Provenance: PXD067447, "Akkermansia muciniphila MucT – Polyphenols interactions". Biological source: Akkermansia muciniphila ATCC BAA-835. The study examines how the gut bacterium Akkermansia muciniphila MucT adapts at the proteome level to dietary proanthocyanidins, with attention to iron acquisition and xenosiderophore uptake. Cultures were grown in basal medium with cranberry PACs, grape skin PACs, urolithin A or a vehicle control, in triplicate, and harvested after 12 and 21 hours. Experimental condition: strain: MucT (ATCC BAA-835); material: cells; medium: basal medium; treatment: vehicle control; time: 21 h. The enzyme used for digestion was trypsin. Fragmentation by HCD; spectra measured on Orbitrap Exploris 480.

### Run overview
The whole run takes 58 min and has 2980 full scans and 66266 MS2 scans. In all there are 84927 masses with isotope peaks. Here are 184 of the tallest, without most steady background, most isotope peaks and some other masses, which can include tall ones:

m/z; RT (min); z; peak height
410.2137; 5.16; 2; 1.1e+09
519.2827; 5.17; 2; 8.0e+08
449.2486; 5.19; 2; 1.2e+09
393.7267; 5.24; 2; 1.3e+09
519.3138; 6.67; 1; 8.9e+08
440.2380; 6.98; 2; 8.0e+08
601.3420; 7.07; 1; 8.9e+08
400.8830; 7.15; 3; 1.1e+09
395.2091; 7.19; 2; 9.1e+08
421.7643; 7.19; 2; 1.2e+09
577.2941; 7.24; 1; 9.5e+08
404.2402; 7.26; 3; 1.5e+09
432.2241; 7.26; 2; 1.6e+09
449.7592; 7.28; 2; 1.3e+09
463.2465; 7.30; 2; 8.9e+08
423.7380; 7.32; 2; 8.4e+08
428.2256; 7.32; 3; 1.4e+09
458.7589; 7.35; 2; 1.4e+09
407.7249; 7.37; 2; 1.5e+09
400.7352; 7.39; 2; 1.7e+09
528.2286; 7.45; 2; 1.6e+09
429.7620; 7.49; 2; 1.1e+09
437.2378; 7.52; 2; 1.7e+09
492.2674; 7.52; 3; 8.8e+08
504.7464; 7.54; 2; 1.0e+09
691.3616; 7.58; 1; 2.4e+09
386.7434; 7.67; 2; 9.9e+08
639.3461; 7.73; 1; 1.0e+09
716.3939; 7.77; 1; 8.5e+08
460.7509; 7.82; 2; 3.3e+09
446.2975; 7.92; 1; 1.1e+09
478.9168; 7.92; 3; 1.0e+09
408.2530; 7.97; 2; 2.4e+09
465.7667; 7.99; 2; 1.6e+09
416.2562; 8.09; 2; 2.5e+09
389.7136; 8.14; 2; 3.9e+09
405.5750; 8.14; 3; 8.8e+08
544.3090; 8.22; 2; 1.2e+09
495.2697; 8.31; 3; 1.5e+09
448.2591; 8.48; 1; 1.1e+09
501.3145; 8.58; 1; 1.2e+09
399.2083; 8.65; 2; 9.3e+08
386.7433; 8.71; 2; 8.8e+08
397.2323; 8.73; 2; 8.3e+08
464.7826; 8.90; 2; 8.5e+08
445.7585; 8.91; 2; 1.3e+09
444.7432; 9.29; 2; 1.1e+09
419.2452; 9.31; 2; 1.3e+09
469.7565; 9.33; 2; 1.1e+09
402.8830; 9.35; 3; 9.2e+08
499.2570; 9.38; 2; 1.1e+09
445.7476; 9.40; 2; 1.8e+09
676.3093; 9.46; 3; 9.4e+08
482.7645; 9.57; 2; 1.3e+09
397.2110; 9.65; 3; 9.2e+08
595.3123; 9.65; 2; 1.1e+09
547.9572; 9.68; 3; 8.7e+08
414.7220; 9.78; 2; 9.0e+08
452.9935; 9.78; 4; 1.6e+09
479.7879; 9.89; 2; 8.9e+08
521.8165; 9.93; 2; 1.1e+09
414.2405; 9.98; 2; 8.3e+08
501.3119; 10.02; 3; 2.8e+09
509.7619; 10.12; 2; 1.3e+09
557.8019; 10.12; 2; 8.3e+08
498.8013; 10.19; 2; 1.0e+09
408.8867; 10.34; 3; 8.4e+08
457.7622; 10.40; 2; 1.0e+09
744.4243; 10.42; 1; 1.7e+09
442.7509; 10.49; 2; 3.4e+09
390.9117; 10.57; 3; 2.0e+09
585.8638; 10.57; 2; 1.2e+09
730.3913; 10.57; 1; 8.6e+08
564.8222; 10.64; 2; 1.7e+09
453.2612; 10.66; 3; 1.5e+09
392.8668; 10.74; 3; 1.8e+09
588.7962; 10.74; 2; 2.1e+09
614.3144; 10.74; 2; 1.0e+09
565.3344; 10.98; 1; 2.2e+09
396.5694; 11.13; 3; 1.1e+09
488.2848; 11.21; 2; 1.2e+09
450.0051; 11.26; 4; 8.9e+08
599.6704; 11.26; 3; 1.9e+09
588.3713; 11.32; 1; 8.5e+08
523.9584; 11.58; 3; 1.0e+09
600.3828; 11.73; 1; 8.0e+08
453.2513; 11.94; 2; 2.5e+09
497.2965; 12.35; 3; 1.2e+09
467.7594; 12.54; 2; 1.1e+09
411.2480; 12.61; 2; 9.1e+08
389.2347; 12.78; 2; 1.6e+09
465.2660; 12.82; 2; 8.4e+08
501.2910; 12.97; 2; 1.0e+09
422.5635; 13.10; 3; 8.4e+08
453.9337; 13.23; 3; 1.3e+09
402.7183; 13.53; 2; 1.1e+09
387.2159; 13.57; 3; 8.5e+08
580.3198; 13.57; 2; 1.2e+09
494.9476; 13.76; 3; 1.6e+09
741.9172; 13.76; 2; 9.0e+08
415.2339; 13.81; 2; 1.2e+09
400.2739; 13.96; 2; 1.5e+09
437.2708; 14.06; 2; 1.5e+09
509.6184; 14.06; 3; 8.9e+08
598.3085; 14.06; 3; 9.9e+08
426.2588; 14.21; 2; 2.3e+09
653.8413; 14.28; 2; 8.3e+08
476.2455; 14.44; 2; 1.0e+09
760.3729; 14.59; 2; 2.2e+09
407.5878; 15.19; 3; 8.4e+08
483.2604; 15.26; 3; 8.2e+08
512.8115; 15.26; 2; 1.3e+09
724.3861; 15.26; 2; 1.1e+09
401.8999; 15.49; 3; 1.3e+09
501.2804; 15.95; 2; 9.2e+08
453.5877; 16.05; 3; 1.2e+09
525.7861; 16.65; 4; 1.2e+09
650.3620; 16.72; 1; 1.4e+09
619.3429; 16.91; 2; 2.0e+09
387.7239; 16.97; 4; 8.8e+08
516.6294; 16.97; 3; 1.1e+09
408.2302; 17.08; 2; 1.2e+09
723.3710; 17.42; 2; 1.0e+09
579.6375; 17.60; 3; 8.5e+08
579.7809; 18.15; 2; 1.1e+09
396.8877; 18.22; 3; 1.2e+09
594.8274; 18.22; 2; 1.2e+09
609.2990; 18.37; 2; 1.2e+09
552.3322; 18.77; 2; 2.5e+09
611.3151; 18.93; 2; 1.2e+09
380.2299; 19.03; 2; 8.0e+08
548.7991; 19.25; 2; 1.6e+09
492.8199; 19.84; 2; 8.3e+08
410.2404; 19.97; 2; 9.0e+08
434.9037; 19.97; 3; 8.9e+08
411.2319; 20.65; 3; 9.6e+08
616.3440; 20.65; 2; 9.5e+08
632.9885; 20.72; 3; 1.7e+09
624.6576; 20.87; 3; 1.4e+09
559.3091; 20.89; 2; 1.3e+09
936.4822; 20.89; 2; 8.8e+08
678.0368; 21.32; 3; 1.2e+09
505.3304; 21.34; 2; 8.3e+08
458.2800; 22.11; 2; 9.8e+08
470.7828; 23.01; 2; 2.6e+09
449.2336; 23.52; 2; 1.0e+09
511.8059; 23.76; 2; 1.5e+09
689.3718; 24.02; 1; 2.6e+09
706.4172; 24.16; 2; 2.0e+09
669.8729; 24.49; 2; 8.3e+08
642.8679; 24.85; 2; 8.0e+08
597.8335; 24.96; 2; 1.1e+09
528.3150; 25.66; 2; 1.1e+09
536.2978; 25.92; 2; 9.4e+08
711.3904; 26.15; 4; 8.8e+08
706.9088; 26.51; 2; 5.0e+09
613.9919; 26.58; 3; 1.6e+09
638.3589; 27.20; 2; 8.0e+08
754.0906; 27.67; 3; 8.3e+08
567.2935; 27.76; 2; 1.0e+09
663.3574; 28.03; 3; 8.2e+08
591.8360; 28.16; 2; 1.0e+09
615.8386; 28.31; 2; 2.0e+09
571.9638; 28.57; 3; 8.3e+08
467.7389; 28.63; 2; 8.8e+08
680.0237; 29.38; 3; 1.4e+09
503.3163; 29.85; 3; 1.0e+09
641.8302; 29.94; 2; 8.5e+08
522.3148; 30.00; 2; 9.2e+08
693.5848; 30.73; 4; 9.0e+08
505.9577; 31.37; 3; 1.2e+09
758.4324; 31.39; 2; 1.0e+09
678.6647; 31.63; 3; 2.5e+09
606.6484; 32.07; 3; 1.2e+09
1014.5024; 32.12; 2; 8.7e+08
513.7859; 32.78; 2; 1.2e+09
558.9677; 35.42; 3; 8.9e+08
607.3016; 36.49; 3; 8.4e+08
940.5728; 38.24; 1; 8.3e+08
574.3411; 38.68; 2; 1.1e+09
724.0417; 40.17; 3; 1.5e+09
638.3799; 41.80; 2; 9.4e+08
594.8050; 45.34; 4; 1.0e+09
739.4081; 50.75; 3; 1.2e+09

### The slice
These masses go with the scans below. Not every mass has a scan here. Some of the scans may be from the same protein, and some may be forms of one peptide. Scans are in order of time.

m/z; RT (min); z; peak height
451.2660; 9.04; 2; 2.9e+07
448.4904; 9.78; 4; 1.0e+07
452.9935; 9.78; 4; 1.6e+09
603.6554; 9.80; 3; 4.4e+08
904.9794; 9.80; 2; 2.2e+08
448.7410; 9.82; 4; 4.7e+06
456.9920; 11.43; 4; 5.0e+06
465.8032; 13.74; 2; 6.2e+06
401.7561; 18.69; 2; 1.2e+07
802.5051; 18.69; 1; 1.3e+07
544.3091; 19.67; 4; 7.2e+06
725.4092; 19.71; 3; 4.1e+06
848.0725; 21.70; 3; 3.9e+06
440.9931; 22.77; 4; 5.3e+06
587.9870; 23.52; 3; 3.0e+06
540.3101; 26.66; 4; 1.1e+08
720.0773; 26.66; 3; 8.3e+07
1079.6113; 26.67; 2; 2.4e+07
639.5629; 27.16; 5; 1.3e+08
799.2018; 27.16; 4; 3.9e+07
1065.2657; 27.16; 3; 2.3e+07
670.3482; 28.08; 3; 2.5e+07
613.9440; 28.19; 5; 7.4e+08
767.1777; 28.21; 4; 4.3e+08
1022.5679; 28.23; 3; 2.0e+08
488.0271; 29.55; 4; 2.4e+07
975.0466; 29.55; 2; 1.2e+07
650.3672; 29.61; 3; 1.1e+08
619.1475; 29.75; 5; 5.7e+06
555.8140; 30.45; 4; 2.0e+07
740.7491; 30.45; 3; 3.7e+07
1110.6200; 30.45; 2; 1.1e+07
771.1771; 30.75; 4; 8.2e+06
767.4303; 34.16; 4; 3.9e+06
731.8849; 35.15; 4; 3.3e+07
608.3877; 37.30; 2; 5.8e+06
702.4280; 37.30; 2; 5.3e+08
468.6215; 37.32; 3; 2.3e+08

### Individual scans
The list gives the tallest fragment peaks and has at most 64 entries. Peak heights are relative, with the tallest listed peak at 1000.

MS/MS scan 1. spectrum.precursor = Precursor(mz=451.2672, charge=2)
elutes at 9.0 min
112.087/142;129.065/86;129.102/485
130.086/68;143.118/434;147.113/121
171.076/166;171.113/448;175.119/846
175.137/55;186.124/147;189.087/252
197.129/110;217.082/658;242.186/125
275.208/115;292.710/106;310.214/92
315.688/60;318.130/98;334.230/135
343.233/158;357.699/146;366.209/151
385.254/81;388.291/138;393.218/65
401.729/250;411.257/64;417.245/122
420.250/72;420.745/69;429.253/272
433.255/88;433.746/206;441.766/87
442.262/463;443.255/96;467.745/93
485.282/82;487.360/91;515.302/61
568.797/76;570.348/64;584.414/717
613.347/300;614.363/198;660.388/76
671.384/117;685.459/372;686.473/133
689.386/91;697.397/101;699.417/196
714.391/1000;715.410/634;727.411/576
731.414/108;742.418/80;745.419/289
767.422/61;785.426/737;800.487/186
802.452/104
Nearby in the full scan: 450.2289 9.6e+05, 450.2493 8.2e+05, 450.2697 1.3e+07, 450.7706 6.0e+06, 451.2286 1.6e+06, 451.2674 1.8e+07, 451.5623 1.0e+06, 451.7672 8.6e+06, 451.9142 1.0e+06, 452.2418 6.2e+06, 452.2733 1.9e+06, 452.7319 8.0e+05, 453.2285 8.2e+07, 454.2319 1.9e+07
Peak identities: 175.119 -> y1 | 417.245 -> y3 | 315.688 -> y5(2+) | 731.414 -> y6 | 366.209 -> y6(2+) | 802.452 -> y7 | 401.729 -> y7(2+) | 171.113 -> b2 | 485.282 -> b5 | 727.411 -> b7 | 613.347 -> y5-17 | 714.391 -> y6-17 | 357.699 -> y6-17(2+) | 785.426 -> y7-17 | 393.218 -> y7-17(2+) | 143.118 -> a2 | 699.417 -> a7 | 442.262 -> p-18(2+) | 112.087 -> Imm-R-17
ID: VATGRIER, probability 98%

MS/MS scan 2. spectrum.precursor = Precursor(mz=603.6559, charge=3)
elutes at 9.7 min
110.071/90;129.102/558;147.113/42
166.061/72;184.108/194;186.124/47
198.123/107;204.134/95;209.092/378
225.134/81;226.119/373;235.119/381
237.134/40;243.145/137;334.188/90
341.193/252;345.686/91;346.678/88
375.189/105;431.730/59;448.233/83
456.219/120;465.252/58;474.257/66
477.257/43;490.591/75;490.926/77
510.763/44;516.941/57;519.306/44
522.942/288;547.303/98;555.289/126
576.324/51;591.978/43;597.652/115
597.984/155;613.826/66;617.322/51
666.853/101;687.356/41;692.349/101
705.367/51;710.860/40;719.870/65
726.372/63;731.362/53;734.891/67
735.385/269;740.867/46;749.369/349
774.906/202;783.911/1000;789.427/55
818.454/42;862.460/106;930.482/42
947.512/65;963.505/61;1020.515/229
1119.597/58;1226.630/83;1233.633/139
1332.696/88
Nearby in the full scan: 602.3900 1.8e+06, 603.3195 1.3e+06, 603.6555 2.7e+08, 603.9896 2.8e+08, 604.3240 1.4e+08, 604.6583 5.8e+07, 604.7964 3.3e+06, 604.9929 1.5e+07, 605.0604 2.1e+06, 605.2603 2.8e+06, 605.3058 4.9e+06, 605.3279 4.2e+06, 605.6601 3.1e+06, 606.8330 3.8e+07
Peak identities: 147.113 -> y1 | 204.134 -> y2 | 341.193 -> y3 | 456.219 -> y4 | 555.289 -> y5 | 692.349 -> y6 | 346.678 -> y6(2+) | 749.369 -> y7 | 375.189 -> y7(2+) | 862.460 -> y8 | 431.730 -> y8(2+) | 963.505 -> y9 | 1020.515 -> y10 | 510.763 -> y10(2+) | 1119.597 -> y11 | 1233.633 -> y12 | 617.322 -> y12(2+) | 1332.696 -> y13 | 666.853 -> y13(2+) | 735.385 -> y14(2+) | 490.591 -> y14(3+) | 783.911 -> y15(2+) | 522.942 -> y15(3+) | 243.145 -> b2 | 477.257 -> b4 | 576.324 -> b5 | 345.686 -> b6(2+) | 789.427 -> b7 | 947.512 -> b9 | 474.257 -> b9(2+) | 734.891 -> b14(2+) | 129.102 -> y1-18 | 186.124 -> y2-18 | 731.362 -> y7-18 | 774.906 -> y15-18(2+) | 225.134 -> b2-18 | 226.119 -> b2-17 | 930.482 -> b9-17 | 465.252 -> b9-18(2+) | 726.372 -> b14-17(2+) | 597.652 -> p-18(3+) | 597.984 -> p-17(3+) | 235.119 -> PH internal | 237.134 -> HV internal | 334.188 -> PHV internal | 448.233 -> PHVN internal | 547.303 -> PHVNV internal | 110.071 -> Imm-H | 490.926 -> y14(3+)+i
ID: NKPHVNVGTIGHVDHGK, probability 99%

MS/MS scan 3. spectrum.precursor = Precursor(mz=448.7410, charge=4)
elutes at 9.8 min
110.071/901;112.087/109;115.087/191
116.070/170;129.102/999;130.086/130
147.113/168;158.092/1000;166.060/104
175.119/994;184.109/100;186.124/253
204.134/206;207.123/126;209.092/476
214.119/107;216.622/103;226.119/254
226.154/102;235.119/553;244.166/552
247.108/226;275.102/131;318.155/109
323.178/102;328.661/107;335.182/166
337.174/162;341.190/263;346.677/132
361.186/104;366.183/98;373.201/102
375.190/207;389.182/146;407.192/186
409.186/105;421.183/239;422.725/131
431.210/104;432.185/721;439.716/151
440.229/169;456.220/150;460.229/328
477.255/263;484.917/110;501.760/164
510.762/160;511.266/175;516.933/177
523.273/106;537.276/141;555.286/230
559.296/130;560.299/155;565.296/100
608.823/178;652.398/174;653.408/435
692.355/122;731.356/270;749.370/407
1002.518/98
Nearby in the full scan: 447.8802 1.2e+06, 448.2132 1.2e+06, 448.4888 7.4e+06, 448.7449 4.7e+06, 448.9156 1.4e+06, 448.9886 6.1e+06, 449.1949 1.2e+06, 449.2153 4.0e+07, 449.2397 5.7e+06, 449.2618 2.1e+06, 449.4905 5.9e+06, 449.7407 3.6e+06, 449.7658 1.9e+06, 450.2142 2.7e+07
Peak identities: 147.113 -> y1 | 204.134 -> y2 | 341.190 -> y3 | 456.220 -> y4 | 555.286 -> y5 | 692.355 -> y6 | 346.677 -> y6(2+) | 749.370 -> y7 | 375.190 -> y7(2+) | 510.762 -> y10(2+) | 560.299 -> y11(2+) | 226.119 -> b2 | 460.229 -> b4 | 559.296 -> b5 | 337.174 -> b6(2+) | 129.102 -> y1-18 | 130.086 -> y1-17 | 186.124 -> y2-18 | 537.276 -> y5-18 | 731.356 -> y7-18 | 366.183 -> y7-18(2+) | 422.725 -> y8-18(2+) | 1002.518 -> y10-18 | 501.760 -> y10-18(2+) | 209.092 -> b2-17 | 328.661 -> b6-17(2+) | 110.071 -> Imm-H | 511.266 -> y10(2+)+i
ID: N(-nh3)KPHVNVGTIGHVDHGK, probability 35%

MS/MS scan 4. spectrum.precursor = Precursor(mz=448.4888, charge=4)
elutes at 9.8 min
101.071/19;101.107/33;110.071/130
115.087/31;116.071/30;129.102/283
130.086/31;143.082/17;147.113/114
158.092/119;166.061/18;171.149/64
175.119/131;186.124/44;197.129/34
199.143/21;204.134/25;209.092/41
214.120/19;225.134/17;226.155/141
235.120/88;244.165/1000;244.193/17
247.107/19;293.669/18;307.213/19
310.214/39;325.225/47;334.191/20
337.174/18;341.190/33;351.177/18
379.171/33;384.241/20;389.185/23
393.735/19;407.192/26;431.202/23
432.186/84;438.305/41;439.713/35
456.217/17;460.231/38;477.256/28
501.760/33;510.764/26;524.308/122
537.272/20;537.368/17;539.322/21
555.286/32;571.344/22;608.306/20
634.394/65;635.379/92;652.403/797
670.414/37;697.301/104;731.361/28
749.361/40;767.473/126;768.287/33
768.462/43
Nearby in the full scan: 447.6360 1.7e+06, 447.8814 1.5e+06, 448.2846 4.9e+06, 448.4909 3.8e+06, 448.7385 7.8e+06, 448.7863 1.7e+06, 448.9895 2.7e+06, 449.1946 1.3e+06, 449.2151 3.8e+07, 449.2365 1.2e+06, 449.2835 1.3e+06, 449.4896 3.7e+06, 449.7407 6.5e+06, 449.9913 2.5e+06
Peak identities: no assignments
ID: unknown

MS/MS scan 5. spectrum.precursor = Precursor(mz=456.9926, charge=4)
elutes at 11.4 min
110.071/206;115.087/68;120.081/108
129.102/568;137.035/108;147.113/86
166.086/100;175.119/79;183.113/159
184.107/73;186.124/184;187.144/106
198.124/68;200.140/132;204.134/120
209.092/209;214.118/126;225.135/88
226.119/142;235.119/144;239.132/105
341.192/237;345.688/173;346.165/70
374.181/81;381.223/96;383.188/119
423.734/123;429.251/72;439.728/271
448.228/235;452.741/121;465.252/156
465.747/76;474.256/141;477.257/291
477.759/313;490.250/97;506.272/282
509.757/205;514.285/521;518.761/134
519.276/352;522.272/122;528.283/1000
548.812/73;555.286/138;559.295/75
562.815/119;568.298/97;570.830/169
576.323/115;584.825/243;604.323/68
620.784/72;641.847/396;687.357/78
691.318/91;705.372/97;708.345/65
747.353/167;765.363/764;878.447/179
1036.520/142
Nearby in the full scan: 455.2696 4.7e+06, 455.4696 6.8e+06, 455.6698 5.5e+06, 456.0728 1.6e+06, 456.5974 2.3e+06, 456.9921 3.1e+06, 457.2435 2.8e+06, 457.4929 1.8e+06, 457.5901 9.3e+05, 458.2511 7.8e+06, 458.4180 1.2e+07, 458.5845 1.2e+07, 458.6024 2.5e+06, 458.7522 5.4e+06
Compared with scan 2, the neutral mass is about 16.00 Da heavier. The peaks in common include that scan's b4, b5, b6(2+), b9(2+), y1, y2, y3 and y5. Moved by the same mass, divided by the ion's charge: that scan's y6 to 708.345, y7 to 765.363, y7(2+) to 383.188, y8 to 878.447, y8(2+) to 439.728.
Peak identities: 147.113 -> y1 | 204.134 -> y2 | 341.192 -> y3 | 555.286 -> y5 | 708.345 -> y6 | 765.363 -> y7 | 383.188 -> y7(2+) | 878.447 -> y8 | 439.728 -> y8(2+) | 490.250 -> y9(2+) | 1036.520 -> y10 | 518.761 -> y10(2+) | 568.298 -> y11(2+) | 477.257 -> b4 | 239.132 -> b4(2+) | 576.323 -> b5 | 345.688 -> b6(2+) | 423.734 -> b8(2+) | 474.256 -> b9(2+) | 129.102 -> y1-18 | 186.124 -> y2-18 | 691.318 -> y6-17 | 346.165 -> y6-17(2+) | 747.353 -> y7-18 | 374.181 -> y7-18(2+) | 509.757 -> y10-18(2+) | 225.135 -> b2-18 | 226.119 -> b2-17 | 559.295 -> b5-17 | 465.252 -> b9-18(2+) | 465.747 -> b9-17(2+) | 452.741 -> p-17(4+) | 214.118 -> VN internal | 235.119 -> PH internal | 448.228 -> PHVN internal | 604.323 -> PHVNVG internal | 110.071 -> Imm-H
ID: NKPHVNVGTIGH(ox)VDHGK, probability 90%

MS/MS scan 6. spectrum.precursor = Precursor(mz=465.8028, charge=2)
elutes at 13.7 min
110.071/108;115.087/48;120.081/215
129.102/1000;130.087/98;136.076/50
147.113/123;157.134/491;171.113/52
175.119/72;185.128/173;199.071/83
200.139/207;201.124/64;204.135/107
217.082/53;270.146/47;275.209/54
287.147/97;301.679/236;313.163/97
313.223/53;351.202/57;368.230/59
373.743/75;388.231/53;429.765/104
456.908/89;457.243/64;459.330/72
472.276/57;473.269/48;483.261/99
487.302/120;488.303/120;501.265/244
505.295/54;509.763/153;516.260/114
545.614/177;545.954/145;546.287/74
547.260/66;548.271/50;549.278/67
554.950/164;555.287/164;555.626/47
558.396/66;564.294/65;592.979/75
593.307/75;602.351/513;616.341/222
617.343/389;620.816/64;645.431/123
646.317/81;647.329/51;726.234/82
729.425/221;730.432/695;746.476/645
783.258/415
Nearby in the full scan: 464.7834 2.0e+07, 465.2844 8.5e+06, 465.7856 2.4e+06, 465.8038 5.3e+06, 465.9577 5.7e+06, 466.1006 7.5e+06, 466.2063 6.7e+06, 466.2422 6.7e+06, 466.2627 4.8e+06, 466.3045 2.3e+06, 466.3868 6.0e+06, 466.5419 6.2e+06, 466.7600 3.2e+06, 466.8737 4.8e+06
Peak identities: 147.113 -> y1 | 275.209 -> y2 | 459.330 -> y4 | 558.396 -> y5 | 645.431 -> y6 | 746.476 -> y7 | 373.743 -> y7(2+) | 185.128 -> b2 | 472.276 -> b5 | 129.102 -> y1-18 | 130.087 -> y1-17 | 157.134 -> a2 | 313.223 -> LAK internal
ID: AITSVLAKK, probability 99%

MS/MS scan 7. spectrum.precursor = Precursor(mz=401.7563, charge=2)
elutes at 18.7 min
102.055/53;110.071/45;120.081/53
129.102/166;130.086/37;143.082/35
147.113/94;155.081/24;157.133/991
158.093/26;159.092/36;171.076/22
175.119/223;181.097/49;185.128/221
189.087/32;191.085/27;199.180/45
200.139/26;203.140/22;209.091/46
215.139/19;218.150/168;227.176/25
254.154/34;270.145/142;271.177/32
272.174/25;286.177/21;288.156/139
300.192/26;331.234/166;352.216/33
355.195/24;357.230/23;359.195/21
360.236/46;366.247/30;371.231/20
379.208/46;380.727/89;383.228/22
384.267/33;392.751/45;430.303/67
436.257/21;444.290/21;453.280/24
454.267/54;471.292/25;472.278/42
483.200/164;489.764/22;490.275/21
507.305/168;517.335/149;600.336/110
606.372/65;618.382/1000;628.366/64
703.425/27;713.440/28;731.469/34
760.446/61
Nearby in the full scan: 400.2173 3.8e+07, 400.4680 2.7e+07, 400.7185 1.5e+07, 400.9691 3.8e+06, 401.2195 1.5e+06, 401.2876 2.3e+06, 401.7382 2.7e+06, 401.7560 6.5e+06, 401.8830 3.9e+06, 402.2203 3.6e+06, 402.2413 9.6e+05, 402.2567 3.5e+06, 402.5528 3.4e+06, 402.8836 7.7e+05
Against scan 6, this peptide measures about 128.09 Da lighter. Recurring here: scan 6's b2, b5 and y1. Moved by the same mass: that scan's y4 to 331.234 (y3 here), y5 to 430.303 (y4 here), y6 to 517.335 (y5 here), y7 to 618.382 (y6 here).
Peak identities: 147.113 -> y1 | 218.150 -> y2 | 331.234 -> y3 | 430.303 -> y4 | 517.335 -> y5 | 618.382 -> y6 | 731.469 -> y7 | 185.128 -> b2 | 286.177 -> b3 | 472.278 -> b5 | 129.102 -> y1-18 | 130.086 -> y1-17 | 200.139 -> y2-18 | 357.230 -> y7-18(2+) | 355.195 -> b4-18 | 454.267 -> b5-18 | 157.133 -> a2 | 392.751 -> p-18(2+) | 171.076 -> TS-18 internal | 189.087 -> TS internal | 215.139 -> IT internal | 270.145 -> TSV-18 internal | 288.156 -> TSV internal | 300.192 -> SVL internal | 371.231 -> SVLA internal
ID: AITSVLAK, probability 99%

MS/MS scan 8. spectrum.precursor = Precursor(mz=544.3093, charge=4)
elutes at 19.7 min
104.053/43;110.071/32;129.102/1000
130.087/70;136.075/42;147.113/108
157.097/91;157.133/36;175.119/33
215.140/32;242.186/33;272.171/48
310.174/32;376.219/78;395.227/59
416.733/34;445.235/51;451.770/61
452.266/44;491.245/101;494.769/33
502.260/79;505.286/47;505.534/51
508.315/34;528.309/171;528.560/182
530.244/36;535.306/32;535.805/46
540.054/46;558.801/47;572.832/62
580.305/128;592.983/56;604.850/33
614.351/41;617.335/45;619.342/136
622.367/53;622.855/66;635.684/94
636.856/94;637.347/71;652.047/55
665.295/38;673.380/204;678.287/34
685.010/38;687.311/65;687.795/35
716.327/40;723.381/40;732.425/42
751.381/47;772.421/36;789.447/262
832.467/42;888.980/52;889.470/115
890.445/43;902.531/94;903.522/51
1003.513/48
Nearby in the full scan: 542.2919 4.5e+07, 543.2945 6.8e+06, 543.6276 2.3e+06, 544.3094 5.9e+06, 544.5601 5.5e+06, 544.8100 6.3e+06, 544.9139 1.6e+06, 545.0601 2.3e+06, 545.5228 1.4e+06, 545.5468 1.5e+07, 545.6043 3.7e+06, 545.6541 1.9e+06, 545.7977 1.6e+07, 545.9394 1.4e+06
Peak identities: 147.113 -> y1 | 376.219 -> y3 | 491.245 -> y4 | 619.342 -> y5 | 310.174 -> y5(2+) | 732.425 -> y6 | 789.447 -> y7 | 395.227 -> y7(2+) | 902.531 -> y8 | 451.770 -> y8(2+) | 508.315 -> y9(2+) | 572.832 -> y10(2+) | 622.367 -> y11(2+) | 888.980 -> y15(2+) | 592.983 -> y15(3+) | 635.684 -> y16(3+) | 673.380 -> y17(3+) | 505.286 -> y17(4+) | 157.097 -> b2 | 580.305 -> b10(2+) | 130.087 -> y1-17 | 772.421 -> y7-17 | 129.102 -> a2 | 242.186 -> a3 | 528.309 -> p-64(4+) | 540.054 -> p-17(4+) | 104.053 -> Imm-M | 505.534 -> y17(4+)+i | 528.560 -> p-64(4+)+i
ID: GVIKKM(ox)EEVEIIGIKDTQK, probability 99%

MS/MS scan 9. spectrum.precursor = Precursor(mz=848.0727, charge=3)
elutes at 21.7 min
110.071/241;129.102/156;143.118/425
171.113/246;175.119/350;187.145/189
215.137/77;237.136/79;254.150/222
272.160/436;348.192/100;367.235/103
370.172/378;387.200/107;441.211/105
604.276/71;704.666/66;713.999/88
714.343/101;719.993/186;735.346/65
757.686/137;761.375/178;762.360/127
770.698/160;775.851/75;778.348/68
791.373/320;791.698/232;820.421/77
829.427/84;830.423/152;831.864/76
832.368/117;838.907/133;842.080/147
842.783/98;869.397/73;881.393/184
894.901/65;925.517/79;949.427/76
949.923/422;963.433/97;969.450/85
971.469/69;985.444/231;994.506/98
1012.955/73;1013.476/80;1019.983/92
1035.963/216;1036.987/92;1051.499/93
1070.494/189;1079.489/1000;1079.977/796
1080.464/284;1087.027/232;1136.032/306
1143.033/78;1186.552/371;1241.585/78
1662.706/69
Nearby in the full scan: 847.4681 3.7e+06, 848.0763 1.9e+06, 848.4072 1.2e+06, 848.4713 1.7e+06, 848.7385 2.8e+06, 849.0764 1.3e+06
Peak identities: 370.172 -> y3 | 441.211 -> y4 | 604.276 -> y5 | 1241.585 -> y10 | 1662.706 -> y13 | 831.864 -> y13(2+) | 881.393 -> y14(2+) | 949.923 -> y15(2+) | 985.444 -> y16(2+) | 1035.963 -> y17(2+) | 1079.489 -> y18(2+) | 1136.032 -> y19(2+) | 757.686 -> y19(3+) | 1186.552 -> y20(2+) | 791.373 -> y20(3+) | 171.113 -> b2 | 272.160 -> b3 | 1051.499 -> b18(2+) | 1087.027 -> b19(2+) | 1070.494 -> y18-18(2+) | 254.150 -> b3-18 | 367.235 -> b4-18 | 143.118 -> a2 | 842.080 -> p-18(3+) | 237.136 -> HV internal | 110.071 -> Imm-H | 832.368 -> y13(2+)+i
ID: GITISTAHVEYETENRHYAHVD, probability 99%

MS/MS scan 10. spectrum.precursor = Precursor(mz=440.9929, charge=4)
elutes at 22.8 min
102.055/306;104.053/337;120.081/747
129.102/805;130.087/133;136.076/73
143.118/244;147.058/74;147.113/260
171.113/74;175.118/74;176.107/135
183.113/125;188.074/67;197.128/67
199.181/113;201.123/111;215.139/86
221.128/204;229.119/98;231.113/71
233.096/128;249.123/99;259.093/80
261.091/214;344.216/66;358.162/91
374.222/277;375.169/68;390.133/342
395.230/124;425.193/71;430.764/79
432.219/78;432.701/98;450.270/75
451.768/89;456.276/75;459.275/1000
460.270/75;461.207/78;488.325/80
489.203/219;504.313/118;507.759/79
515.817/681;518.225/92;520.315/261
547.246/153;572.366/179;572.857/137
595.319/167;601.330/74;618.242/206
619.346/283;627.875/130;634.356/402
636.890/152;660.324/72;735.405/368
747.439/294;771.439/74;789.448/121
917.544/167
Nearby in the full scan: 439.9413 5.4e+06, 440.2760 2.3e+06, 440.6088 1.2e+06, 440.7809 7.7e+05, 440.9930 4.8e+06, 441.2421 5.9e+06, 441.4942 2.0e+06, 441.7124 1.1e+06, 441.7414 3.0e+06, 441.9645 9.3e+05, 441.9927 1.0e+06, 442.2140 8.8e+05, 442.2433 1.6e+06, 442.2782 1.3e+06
Peak identities: no assignments
ID: no reliable match

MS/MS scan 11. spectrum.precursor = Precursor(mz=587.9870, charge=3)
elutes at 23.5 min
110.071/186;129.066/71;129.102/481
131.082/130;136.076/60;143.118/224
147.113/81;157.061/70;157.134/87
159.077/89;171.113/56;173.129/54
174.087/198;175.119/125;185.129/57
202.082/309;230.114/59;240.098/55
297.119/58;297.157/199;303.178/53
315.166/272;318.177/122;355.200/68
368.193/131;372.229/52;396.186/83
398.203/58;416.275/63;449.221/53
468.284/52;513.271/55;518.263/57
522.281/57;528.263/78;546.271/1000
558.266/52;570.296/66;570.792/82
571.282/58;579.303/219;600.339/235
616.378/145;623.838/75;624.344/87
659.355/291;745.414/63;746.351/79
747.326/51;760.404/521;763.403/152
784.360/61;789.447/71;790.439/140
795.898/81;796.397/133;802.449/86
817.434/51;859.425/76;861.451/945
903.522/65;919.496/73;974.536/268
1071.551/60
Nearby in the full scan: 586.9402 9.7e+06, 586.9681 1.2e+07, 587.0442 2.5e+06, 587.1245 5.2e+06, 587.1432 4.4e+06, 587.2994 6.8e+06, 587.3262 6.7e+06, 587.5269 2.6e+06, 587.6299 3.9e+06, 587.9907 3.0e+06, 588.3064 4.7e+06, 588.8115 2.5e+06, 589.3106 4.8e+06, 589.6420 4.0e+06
Peak identities: 147.113 -> y1 | 790.439 -> y7 | 903.522 -> y8 | 817.434 -> y14(2+) | 746.351 -> b6 | 859.425 -> b7 | 129.102 -> y1-18
ID: KMEEVEIIGIKDTQ(deam)K, probability 45%

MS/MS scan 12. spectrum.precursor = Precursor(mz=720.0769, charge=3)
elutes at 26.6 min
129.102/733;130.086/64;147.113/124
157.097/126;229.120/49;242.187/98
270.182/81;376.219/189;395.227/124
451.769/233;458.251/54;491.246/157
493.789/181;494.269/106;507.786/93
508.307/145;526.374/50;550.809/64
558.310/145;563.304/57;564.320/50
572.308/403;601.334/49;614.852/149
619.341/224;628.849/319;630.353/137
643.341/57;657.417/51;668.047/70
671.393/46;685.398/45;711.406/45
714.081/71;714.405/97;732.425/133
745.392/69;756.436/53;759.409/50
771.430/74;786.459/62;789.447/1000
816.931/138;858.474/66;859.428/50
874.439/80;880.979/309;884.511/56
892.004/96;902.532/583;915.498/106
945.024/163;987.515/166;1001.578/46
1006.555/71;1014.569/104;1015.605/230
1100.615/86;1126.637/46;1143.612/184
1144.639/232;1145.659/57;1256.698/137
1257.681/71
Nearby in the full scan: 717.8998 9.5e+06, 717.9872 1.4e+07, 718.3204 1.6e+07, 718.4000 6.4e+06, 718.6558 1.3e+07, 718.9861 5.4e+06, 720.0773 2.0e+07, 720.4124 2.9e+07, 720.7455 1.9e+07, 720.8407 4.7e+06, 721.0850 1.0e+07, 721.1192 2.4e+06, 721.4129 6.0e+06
Against scan 8, the neutral mass is about 16.00 Da lighter. Recurring here: scan 8's y4, y5, y6, y7, y7(2+), y8, y8(2+) and y9(2+). Shifted by that mass, divided by the ion's charge: that scan's b10(2+) to 572.308, y15(2+) to 880.979, y16(3+) to 630.353, y17(3+) to 668.047.
Peak identities: 147.113 -> y1 | 376.219 -> y3 | 491.246 -> y4 | 619.341 -> y5 | 732.425 -> y6 | 789.447 -> y7 | 395.227 -> y7(2+) | 902.532 -> y8 | 451.769 -> y8(2+) | 1015.605 -> y9 | 508.307 -> y9(2+) | 816.931 -> y14(2+) | 880.979 -> y15(2+) | 945.024 -> y16(2+) | 630.353 -> y16(3+) | 1001.578 -> y17(2+) | 668.047 -> y17(3+) | 157.097 -> b2 | 270.182 -> b3 | 526.374 -> b5 | 657.417 -> b6 | 786.459 -> b7 | 915.498 -> b8 | 458.251 -> b8(2+) | 1014.569 -> b9 | 507.786 -> b9(2+) | 1143.612 -> b10 | 572.308 -> b10(2+) | 1256.698 -> b11 | 628.849 -> b11(2+) | 685.398 -> b12(2+) | 892.004 -> b16(2+) | 1006.555 -> b18(2+) | 130.086 -> y1-17 | 601.334 -> y5-18 | 771.430 -> y7-18 | 884.511 -> y8-18 | 1126.637 -> y10-18 | 564.320 -> y10-17(2+) | 563.304 -> b10-18(2+) | 129.102 -> a2 | 242.187 -> a3 | 714.081 -> p-18(3+) | 714.405 -> p-17(3+) | 229.120 -> EV internal
ID: GVIKKMEEVEIIGIKDTQK, probability 99%

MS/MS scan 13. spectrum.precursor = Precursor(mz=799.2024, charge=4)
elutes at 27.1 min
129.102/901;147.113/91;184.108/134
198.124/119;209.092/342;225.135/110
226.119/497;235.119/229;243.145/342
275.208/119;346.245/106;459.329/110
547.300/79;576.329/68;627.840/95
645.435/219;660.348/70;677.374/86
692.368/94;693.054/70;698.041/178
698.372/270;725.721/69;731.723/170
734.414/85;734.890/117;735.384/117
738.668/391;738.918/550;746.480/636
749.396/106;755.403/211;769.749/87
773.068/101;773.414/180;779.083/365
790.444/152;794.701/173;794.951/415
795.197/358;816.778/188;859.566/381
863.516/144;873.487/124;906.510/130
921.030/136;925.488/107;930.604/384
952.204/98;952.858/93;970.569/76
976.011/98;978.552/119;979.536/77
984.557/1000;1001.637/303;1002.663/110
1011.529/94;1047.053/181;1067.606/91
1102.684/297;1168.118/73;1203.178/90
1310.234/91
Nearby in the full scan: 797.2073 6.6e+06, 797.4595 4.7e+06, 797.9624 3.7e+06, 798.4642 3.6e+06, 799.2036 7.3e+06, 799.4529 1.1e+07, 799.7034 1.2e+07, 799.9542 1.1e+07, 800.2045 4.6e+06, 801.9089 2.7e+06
Relative to scan 2, this peptide measures about 1384.83 Da heavier. Shared peaks include scan 2's b2, b5, b14(2+) and y1. Moved by the same mass, divided by the ion's charge: that scan's y7(2+) to 1067.606 (y21(2+) here), y10(2+) to 1203.178 (y24(2+) here), y14(3+) to 952.204 (y28(3+) here), y15(3+) to 984.557 (y29(3+) here).
Peak identities: 147.113 -> y1 | 275.208 -> y2 | 346.245 -> y3 | 459.329 -> y4 | 645.435 -> y6 | 746.480 -> y7 | 859.566 -> y8 | 930.604 -> y9 | 1001.637 -> y10 | 1102.684 -> y11 | 863.516 -> y17(2+) | 921.030 -> y18(2+) | 970.569 -> y19(2+) | 1067.606 -> y21(2+) | 1203.178 -> y24(2+) | 873.487 -> y26(3+) | 906.510 -> y27(3+) | 952.204 -> y28(3+) | 984.557 -> y29(3+) | 738.668 -> y29(4+) | 243.145 -> b2 | 576.329 -> b5 | 627.840 -> b12(2+) | 677.374 -> b13(2+) | 734.890 -> b14(2+) | 660.348 -> b19(3+) | 698.041 -> b20(3+) | 731.723 -> b21(3+) | 755.403 -> b22(3+) | 1168.118 -> b23(2+) | 779.083 -> b23(3+) | 816.778 -> b24(3+) | 129.102 -> y1-18 | 225.135 -> b2-18 | 226.119 -> b2-17 | 794.701 -> p-18(4+) | 794.951 -> p-17(4+) | 235.119 -> PH internal | 547.300 -> PHVNV internal | 698.372 -> b20(3+)+i | 738.918 -> y29(4+)+i | 795.197 -> p-17(4+)+i
ID: NKPHVNVGTIGHVDHGKTSLTAAITSVLAKK, probability 99%

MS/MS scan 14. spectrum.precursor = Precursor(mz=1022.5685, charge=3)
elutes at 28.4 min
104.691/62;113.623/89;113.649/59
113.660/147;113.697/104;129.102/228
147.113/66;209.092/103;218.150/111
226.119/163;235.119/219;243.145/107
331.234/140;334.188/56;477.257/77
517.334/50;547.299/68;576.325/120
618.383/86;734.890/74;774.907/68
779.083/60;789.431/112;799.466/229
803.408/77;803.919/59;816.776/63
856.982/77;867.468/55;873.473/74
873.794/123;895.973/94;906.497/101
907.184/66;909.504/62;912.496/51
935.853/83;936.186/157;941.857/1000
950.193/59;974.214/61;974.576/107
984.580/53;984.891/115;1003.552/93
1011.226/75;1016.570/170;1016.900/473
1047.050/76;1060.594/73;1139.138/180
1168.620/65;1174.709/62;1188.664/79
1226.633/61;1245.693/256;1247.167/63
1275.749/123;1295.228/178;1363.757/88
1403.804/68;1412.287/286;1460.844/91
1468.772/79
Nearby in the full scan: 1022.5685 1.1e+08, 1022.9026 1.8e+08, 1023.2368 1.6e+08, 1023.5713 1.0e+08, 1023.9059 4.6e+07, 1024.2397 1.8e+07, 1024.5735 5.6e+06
Relative to scan 13, this peptide measures about 128.10 Da lighter. The peaks in common include scan 13's b2, b5, b14(2+) and y1. Shifted by that mass: that scan's y3 to 218.150 (y2 here), y4 to 331.234 (y3 here), y6 to 517.334 (y5 here), y7 to 618.383 (y6 here), y11 to 974.576 (y10 here).
Peak identities: 147.113 -> y1 | 218.150 -> y2 | 331.234 -> y3 | 517.334 -> y5 | 618.383 -> y6 | 974.576 -> y10 | 1174.709 -> y12 | 1275.749 -> y13 | 1460.844 -> y15 | 799.466 -> y16(2+) | 856.982 -> y17(2+) | 906.497 -> y18(2+) | 1003.552 -> y20(2+) | 1139.138 -> y23(2+) | 1188.664 -> y24(2+) | 1245.693 -> y25(2+) | 1295.228 -> y26(2+) | 1363.757 -> y27(2+) | 909.504 -> y27(3+) | 1412.287 -> y28(2+) | 941.857 -> y28(3+) | 243.145 -> b2 | 477.257 -> b4 | 576.325 -> b5 | 789.431 -> b7 | 1060.594 -> b10 | 1468.772 -> b14 | 734.890 -> b14(2+) | 803.408 -> b15(2+) | 895.973 -> b17(2+) | 129.102 -> y1-18 | 226.119 -> b2-17 | 1016.570 -> p-18(3+) | 1016.900 -> p-17(3+) | 235.119 -> PH internal | 334.188 -> PHV internal | 547.299 -> PHVNV internal
ID: NKPHVNVGTIGHVDHGKTSLTAAITSVLAK, probability 99%

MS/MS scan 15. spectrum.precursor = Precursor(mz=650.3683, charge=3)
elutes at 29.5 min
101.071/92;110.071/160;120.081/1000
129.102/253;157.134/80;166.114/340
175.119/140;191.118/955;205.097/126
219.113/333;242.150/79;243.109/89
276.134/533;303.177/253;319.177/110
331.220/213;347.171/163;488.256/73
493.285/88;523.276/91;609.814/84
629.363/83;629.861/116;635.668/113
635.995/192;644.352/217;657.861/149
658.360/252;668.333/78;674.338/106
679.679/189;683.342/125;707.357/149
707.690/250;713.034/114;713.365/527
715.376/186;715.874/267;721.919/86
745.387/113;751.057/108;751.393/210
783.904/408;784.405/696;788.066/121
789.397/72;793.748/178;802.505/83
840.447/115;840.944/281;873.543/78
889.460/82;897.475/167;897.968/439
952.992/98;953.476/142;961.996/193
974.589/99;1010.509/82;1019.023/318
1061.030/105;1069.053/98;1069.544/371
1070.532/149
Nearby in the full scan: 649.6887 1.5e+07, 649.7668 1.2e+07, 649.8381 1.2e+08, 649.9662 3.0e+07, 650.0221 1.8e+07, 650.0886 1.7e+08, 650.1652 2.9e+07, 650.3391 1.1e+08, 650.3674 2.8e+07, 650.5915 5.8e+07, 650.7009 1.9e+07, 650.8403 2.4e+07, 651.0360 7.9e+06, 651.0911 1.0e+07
Peak identities: 802.505 -> y8 | 873.543 -> y9 | 974.589 -> y10 | 674.338 -> b6 | 488.256 -> b9(2+) | 609.814 -> b12(2+) | 129.102 -> y1-18 | 751.393 -> b15-18(2+) | 110.071 -> Imm-H
ID: HVDHGKTSLTAAITSVLAK, probability 70%

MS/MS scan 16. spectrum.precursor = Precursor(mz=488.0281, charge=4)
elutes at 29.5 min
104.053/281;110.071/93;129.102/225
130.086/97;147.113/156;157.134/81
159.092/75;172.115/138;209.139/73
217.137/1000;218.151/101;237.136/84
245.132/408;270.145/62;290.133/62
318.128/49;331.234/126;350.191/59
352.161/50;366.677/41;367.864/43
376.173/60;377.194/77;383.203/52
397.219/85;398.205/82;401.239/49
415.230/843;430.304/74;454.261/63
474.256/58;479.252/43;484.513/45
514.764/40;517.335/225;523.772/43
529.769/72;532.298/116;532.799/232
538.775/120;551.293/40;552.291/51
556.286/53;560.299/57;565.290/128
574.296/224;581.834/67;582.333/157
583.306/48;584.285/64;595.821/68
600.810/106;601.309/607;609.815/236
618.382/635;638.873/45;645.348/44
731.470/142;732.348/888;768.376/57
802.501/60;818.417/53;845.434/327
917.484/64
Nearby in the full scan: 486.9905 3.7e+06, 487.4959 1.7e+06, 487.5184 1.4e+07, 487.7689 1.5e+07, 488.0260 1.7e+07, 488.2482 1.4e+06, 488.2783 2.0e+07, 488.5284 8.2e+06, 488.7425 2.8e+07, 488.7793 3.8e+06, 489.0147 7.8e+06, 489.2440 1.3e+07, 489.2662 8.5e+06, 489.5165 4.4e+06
Against scan 14, the neutral mass is about 1116.60 Da lighter. The peaks in common include scan 14's y1, y2, y3, y5 and y6.
Peak identities: 147.113 -> y1 | 218.151 -> y2 | 331.234 -> y3 | 430.304 -> y4 | 517.335 -> y5 | 618.382 -> y6 | 731.470 -> y7 | 802.501 -> y8 | 237.136 -> b2 | 352.161 -> b3 | 538.775 -> b10(2+) | 574.296 -> b11(2+) | 383.203 -> b11(3+) | 609.815 -> b12(2+) | 129.102 -> y1-18 | 130.086 -> y1-17 | 479.252 -> b9-18(2+) | 529.769 -> b10-18(2+) | 565.290 -> b11-18(2+) | 600.810 -> b12-18(2+) | 601.309 -> b12-17(2+) | 209.139 -> a2 | 401.239 -> ITSV internal | 110.071 -> Imm-H
ID: HVDHGKTSLTAAITSVLAK, probability 99%

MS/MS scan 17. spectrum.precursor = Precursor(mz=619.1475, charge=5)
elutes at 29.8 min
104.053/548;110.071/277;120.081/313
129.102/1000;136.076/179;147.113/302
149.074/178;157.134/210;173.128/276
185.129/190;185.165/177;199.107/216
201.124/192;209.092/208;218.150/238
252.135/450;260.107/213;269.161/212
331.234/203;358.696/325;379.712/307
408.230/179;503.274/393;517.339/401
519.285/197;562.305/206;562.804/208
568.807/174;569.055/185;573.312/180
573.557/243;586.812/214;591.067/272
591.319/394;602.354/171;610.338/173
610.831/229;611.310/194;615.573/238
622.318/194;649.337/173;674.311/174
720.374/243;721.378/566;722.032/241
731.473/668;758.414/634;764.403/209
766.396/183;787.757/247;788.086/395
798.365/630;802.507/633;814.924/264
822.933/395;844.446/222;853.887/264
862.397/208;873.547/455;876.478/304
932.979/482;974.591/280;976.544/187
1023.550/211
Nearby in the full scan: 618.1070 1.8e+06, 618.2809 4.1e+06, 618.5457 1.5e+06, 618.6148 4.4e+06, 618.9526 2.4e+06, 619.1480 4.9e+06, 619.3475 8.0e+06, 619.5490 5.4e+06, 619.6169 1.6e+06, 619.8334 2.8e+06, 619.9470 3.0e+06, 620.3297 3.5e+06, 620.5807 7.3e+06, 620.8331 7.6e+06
Peak identities: 147.113 -> y1 | 218.150 -> y2 | 331.234 -> y3 | 517.339 -> y5 | 731.473 -> y7 | 802.507 -> y8 | 873.547 -> y9 | 974.591 -> y10 | 269.161 -> b2 | 503.274 -> b4 | 358.696 -> b6(2+) | 408.230 -> b7(2+) | 787.757 -> b23(3+) | 129.102 -> y1-18 | 201.124 -> y2-17 | 110.071 -> Imm-H | 788.086 -> b23(3+)+i
ID: (+26)-NKPHVNVGTIGHVDHGKTSLTAAITSVLAK, probability 40%

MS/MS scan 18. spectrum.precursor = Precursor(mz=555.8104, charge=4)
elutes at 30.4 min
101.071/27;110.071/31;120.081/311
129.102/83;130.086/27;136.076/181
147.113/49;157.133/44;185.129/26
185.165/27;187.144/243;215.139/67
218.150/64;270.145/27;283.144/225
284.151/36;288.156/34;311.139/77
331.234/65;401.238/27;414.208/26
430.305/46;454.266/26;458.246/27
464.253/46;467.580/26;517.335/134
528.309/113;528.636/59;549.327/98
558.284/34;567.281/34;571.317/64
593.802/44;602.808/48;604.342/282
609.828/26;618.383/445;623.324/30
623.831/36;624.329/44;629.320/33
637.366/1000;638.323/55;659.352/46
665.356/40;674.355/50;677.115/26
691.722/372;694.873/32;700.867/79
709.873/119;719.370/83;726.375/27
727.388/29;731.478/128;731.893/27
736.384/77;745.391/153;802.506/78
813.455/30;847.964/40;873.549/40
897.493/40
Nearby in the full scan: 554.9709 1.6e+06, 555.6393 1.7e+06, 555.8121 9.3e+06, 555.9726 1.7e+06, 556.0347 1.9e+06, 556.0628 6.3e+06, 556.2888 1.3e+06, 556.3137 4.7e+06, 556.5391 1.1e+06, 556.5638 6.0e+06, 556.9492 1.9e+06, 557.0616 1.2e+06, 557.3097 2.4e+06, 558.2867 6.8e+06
Compared with scan 16, this peptide measures about 271.13 Da heavier. Recurring here: scan 16's y1, y2, y3, y4, y5, y6 and y8. Shifted by that mass, divided by the ion's charge: scan 16's b10(2+) to 674.355 (b13(2+) here), b11(2+) to 709.873 (b14(2+) here), b12(2+) to 745.391 (b15(2+) here).
Peak identities: 147.113 -> y1 | 218.150 -> y2 | 331.234 -> y3 | 430.305 -> y4 | 517.335 -> y5 | 618.383 -> y6 | 802.506 -> y8 | 873.549 -> y9 | 215.139 -> b2 | 623.831 -> b12(2+) | 674.355 -> b13(2+) | 709.873 -> b14(2+) | 745.391 -> b15(2+) | 129.102 -> y1-18 | 130.086 -> y1-17 | 558.284 -> b11-18(2+) | 665.356 -> b13-18(2+) | 700.867 -> b14-18(2+) | 736.384 -> b15-18(2+) | 187.144 -> a2 | 270.145 -> TSV-18 internal | 288.156 -> TSV internal | 401.238 -> ITSV internal | 110.071 -> Imm-H | 624.329 -> b12(2+)+i
ID: TIGHVDHGKTSLTAAITSVLAK, probability 90%

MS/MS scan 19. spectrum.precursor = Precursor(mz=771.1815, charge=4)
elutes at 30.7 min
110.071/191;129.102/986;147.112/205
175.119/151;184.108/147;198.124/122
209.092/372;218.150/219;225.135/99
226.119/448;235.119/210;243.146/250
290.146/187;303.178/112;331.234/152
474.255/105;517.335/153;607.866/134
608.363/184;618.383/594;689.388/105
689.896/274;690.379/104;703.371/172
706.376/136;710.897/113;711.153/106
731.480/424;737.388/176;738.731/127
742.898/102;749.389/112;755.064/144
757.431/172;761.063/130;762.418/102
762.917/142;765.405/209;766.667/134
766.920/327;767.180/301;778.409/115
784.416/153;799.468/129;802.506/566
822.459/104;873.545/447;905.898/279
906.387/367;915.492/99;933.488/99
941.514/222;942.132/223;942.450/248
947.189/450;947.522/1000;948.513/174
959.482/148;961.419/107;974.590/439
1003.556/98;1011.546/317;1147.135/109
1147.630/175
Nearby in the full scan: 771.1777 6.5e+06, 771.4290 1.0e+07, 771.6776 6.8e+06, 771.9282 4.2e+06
Compared with scan 14, the neutral mass is about 16.01 Da heavier. Shared peaks include that scan's b2, y1, y2, y3, y5, y6, y10 and y16(2+). Shifted by that mass, divided by the ion's charge: scan 14's y20(2+) to 1011.546, y23(2+) to 1147.135, y28(3+) to 947.189.
Peak identities: 147.112 -> y1 | 218.150 -> y2 | 331.234 -> y3 | 517.335 -> y5 | 618.383 -> y6 | 802.506 -> y8 | 873.545 -> y9 | 974.590 -> y10 | 799.468 -> y16(2+) | 1011.546 -> y20(2+) | 1147.135 -> y23(2+) | 947.189 -> y28(3+) | 243.146 -> b2 | 690.379 -> b6 | 947.522 -> b9 | 474.255 -> b9(2+) | 703.371 -> b20(3+) | 784.416 -> b23(3+) | 129.102 -> y1-18 | 225.135 -> b2-18 | 226.119 -> b2-17 | 766.667 -> p-18(4+) | 766.920 -> p-17(4+) | 235.119 -> PH internal | 110.071 -> Imm-H | 1147.630 -> y23(2+)+i
ID: NKPHVNVGTIGH(ox)VDHGKTSLTAAITSVLAK, probability 60%

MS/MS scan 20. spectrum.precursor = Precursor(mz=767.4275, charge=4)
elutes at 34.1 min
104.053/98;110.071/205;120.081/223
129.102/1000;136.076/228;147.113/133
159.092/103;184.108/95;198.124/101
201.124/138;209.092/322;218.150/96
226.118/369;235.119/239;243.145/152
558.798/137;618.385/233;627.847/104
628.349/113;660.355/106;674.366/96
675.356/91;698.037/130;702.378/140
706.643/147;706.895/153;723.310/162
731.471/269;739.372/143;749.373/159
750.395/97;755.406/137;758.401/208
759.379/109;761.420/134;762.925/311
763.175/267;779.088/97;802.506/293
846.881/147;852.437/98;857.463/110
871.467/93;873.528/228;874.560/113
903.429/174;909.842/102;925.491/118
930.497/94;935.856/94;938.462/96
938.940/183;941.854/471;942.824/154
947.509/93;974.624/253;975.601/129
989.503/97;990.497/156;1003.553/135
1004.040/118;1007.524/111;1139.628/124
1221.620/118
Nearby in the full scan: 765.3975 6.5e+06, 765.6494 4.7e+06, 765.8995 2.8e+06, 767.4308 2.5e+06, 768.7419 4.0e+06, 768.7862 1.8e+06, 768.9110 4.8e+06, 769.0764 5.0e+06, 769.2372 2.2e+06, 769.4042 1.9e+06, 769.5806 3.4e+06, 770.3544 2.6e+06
Peak identities: 147.113 -> y1 | 218.150 -> y2 | 618.385 -> y6 | 731.471 -> y7 | 802.506 -> y8 | 873.528 -> y9 | 1003.553 -> y20(2+) | 941.854 -> y28(3+) | 706.643 -> y28(4+) | 243.145 -> b2 | 947.509 -> b9 | 627.847 -> b12(2+) | 660.355 -> b19(3+) | 698.037 -> b20(3+) | 755.406 -> b22(3+) | 779.088 -> b23(3+) | 129.102 -> y1-18 | 201.124 -> y2-17 | 226.118 -> b2-17 | 930.497 -> b9-17 | 762.925 -> p-17(4+) | 110.071 -> Imm-H | 628.349 -> b12(2+)+i | 706.895 -> y28(4+)+i | 763.175 -> p-17(4+)+i
ID: NKPHVNVGTIGHVDHGKTSLTAAITSVLAK isolated at M+1, probability 60%

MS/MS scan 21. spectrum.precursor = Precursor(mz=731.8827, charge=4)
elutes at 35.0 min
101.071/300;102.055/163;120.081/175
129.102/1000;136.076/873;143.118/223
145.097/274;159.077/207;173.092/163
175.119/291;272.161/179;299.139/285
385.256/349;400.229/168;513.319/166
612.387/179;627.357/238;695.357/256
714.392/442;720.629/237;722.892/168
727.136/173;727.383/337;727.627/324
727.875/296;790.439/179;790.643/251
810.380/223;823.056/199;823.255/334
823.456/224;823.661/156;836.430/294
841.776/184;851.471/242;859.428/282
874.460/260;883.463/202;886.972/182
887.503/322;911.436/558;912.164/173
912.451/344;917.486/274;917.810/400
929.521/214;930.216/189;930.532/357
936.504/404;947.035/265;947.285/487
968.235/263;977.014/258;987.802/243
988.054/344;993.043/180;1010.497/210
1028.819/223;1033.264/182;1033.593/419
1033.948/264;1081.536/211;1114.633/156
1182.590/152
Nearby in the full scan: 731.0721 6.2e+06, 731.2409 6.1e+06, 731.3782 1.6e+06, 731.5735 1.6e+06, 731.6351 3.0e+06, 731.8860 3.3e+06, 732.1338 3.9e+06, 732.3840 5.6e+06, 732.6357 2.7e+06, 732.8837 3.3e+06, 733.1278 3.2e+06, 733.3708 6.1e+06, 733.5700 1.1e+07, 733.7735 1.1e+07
Peak identities: 175.119 -> y1 | 695.357 -> y5 | 810.380 -> y6 | 911.436 -> y7 | 1010.497 -> y8 | 1081.536 -> y9 | 1182.590 -> y10 | 977.014 -> y17(2+) | 859.428 -> b7 | 917.486 -> b24(3+) | 727.383 -> p-18(4+) | 727.627 -> p-17(4+) | 101.071 -> Imm-Q | 102.055 -> Imm-E | 120.081 -> Imm-F | 727.875 -> p-17(4+)+i
ID: KMEEVEIIGIKDTQKTAVTDIEMFR, probability 90%

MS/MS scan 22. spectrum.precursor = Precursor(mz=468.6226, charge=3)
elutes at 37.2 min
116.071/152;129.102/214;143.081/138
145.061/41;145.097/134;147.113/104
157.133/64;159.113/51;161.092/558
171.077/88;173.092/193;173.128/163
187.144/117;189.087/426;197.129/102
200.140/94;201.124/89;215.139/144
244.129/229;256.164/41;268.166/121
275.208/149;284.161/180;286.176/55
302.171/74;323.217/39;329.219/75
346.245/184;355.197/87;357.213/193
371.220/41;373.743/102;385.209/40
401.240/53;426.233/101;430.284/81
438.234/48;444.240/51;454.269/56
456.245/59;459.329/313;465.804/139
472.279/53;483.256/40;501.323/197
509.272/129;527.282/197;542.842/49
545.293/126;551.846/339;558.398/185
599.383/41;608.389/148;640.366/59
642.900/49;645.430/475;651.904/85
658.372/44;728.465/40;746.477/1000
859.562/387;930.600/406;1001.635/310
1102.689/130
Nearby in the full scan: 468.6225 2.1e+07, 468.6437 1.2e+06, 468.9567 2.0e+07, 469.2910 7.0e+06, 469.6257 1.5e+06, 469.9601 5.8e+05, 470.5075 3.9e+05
Relative to scan 6, the neutral mass is about 473.25 Da heavier. Shared peaks include scan 6's y1, y2, y4, y5, y6, y7 and y7(2+). Shifted by that mass: that scan's b2 to 658.372 (b7 here).
Peak identities: 147.113 -> y1 | 275.208 -> y2 | 346.245 -> y3 | 459.329 -> y4 | 558.398 -> y5 | 645.430 -> y6 | 323.217 -> y6(2+) | 746.477 -> y7 | 373.743 -> y7(2+) | 859.562 -> y8 | 430.284 -> y8(2+) | 930.600 -> y9 | 465.804 -> y9(2+) | 1001.635 -> y10 | 501.323 -> y10(2+) | 1102.689 -> y11 | 551.846 -> y11(2+) | 608.389 -> y12(2+) | 651.904 -> y13(2+) | 189.087 -> b2 | 302.171 -> b3 | 545.293 -> b6 | 658.372 -> b7 | 129.102 -> y1-18 | 329.219 -> y3-17 | 728.465 -> y7-18 | 542.842 -> y11-18(2+) | 599.383 -> y12-18(2+) | 642.900 -> y13-18(2+) | 171.077 -> b2-18 | 284.161 -> b3-18 | 385.209 -> b4-18 | 456.245 -> b5-18 | 527.282 -> b6-18 | 640.366 -> b7-18 | 161.092 -> a2 | 143.081 -> AA internal | 145.097 -> TA-28 internal | 173.092 -> TA internal | 173.128 -> SL-28 internal | 187.144 -> LT-28 internal | 197.129 -> LT-18 internal | 200.140 -> AK internal | 201.124 -> SL internal | 215.139 -> LT internal | 244.129 -> TAA internal | 256.164 -> AAI internal | 268.166 -> LTA-18 internal | 286.176 -> LTA internal | 357.213 -> LTAA internal | 401.240 -> ITSV internal
ID: TSLTAAITSVLAKK, probability 99%

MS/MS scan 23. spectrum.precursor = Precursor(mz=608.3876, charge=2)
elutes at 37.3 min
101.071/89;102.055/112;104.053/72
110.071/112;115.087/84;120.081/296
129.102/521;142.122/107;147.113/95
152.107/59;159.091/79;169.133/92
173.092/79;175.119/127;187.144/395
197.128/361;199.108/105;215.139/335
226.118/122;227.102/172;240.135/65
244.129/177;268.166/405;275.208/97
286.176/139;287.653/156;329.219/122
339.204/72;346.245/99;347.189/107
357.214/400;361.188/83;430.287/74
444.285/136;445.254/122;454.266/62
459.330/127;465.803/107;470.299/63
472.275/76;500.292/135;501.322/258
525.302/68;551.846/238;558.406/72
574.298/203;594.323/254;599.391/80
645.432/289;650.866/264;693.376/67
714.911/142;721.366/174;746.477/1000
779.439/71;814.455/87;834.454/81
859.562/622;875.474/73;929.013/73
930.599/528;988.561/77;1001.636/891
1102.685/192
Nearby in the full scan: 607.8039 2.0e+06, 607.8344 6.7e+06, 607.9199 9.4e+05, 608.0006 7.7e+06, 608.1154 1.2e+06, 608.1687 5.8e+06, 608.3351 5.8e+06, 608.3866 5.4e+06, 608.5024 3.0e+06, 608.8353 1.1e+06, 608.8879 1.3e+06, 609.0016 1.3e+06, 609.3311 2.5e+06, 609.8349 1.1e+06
Against scan 22, the neutral mass is about 188.09 Da lighter. The two peak together, so the shorter may have broken off the longer in the ion source. Shared peaks include that scan's y8, y8(2+), y9, y9(2+), y10, y10(2+), y11 and y11(2+). Moved by the same mass: that scan's b6 to 357.214 (b4 here), b7 to 470.299 (b5 here).
Peak identities: 147.113 -> y1 | 275.208 -> y2 | 346.245 -> y3 | 459.330 -> y4 | 645.432 -> y6 | 746.477 -> y7 | 859.562 -> y8 | 430.287 -> y8(2+) | 930.599 -> y9 | 465.803 -> y9(2+) | 1001.636 -> y10 | 501.322 -> y10(2+) | 1102.685 -> y11 | 551.846 -> y11(2+) | 215.139 -> b2 | 286.176 -> b3 | 357.214 -> b4 | 470.299 -> b5 | 129.102 -> y1-18 | 329.219 -> y3-17 | 197.128 -> b2-18 | 268.166 -> b3-18 | 339.204 -> b4-18 | 187.144 -> a2 | 173.092 -> TA internal | 226.118 -> TAA-18 internal | 244.129 -> TAA internal
ID: LTAAITSVLAKK, probability 99%

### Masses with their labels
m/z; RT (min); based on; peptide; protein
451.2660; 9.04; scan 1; VATGRIER; tuf
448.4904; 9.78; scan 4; unassigned; -
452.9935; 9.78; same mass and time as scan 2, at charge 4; NKPHVNVGTIGHVDHGK; tuf
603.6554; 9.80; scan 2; NKPHVNVGTIGHVDHGK; tuf
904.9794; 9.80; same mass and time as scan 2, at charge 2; NKPHVNVGTIGHVDHGK; tuf
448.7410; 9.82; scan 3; N(-nh3)KPHVNVGTIGHVDHGK (only a guess); tuf, if the peptide is right
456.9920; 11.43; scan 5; NKPHVNVGTIGH(ox)VDHGK; tuf
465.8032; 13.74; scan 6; AITSVLAKK; tuf
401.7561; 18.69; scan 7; AITSVLAK; tuf
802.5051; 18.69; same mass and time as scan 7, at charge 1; AITSVLAK; tuf
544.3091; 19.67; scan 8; GVIKKM(ox)EEVEIIGIKDTQK; tuf
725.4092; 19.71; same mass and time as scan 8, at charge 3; GVIKKM(ox)EEVEIIGIKDTQK; tuf
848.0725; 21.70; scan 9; GITISTAHVEYETENRHYAHVD; tuf
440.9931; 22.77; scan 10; unassigned; -
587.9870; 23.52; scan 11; KMEEVEIIGIKDTQ(deam)K (only a guess); tuf, if the peptide is right
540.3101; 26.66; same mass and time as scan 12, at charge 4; GVIKKMEEVEIIGIKDTQK; tuf
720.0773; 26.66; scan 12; GVIKKMEEVEIIGIKDTQK; tuf
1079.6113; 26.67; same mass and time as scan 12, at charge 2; GVIKKMEEVEIIGIKDTQK; tuf
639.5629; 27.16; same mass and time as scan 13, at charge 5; NKPHVNVGTIGHVDHGKTSLTAAITSVLAKK; tuf
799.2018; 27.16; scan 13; NKPHVNVGTIGHVDHGKTSLTAAITSVLAKK; tuf
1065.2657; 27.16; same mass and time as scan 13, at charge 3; NKPHVNVGTIGHVDHGKTSLTAAITSVLAKK; tuf
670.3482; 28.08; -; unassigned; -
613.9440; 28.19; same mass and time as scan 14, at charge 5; NKPHVNVGTIGHVDHGKTSLTAAITSVLAK; tuf
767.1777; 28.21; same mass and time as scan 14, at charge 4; NKPHVNVGTIGHVDHGKTSLTAAITSVLAK; tuf
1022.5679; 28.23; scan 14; NKPHVNVGTIGHVDHGKTSLTAAITSVLAK; tuf
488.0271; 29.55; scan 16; HVDHGKTSLTAAITSVLAK; tuf
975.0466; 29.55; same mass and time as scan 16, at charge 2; HVDHGKTSLTAAITSVLAK; tuf
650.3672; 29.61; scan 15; HVDHGKTSLTAAITSVLAK (uncertain); tuf, if the peptide is right
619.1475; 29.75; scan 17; (+26)-NKPHVNVGTIGHVDHGKTSLTAAITSVLAK (only a guess); tuf, if the peptide is right
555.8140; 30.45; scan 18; TIGHVDHGKTSLTAAITSVLAK; tuf
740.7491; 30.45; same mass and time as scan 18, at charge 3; TIGHVDHGKTSLTAAITSVLAK; tuf
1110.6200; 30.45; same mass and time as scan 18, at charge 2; TIGHVDHGKTSLTAAITSVLAK; tuf
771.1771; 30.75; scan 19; NKPHVNVGTIGH(ox)VDHGKTSLTAAITSVLAK (uncertain); tuf, if the peptide is right
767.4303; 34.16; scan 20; NKPHVNVGTIGHVDHGKTSLTAAITSVLAK isolated at M+1 (uncertain); tuf, if the peptide is right
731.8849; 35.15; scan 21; KMEEVEIIGIKDTQKTAVTDIEMFR; tuf
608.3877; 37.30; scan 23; LTAAITSVLAKK; tuf
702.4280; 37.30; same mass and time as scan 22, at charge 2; TSLTAAITSVLAKK; tuf
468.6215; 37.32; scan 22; TSLTAAITSVLAKK; tuf

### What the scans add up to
- Scans 1, 2, 5, 6, 7, 8, 9, 12, 13, 14, 16, 18, 21, 22 and 23: 13 peptides of Elongation factor Tu (tuf, B2UQY9). These scans cover residues 9-39, 60-81 and 227-263 of its 394 residues. Scans 3, 11, 15, 17, 19 and 20 may belong here too.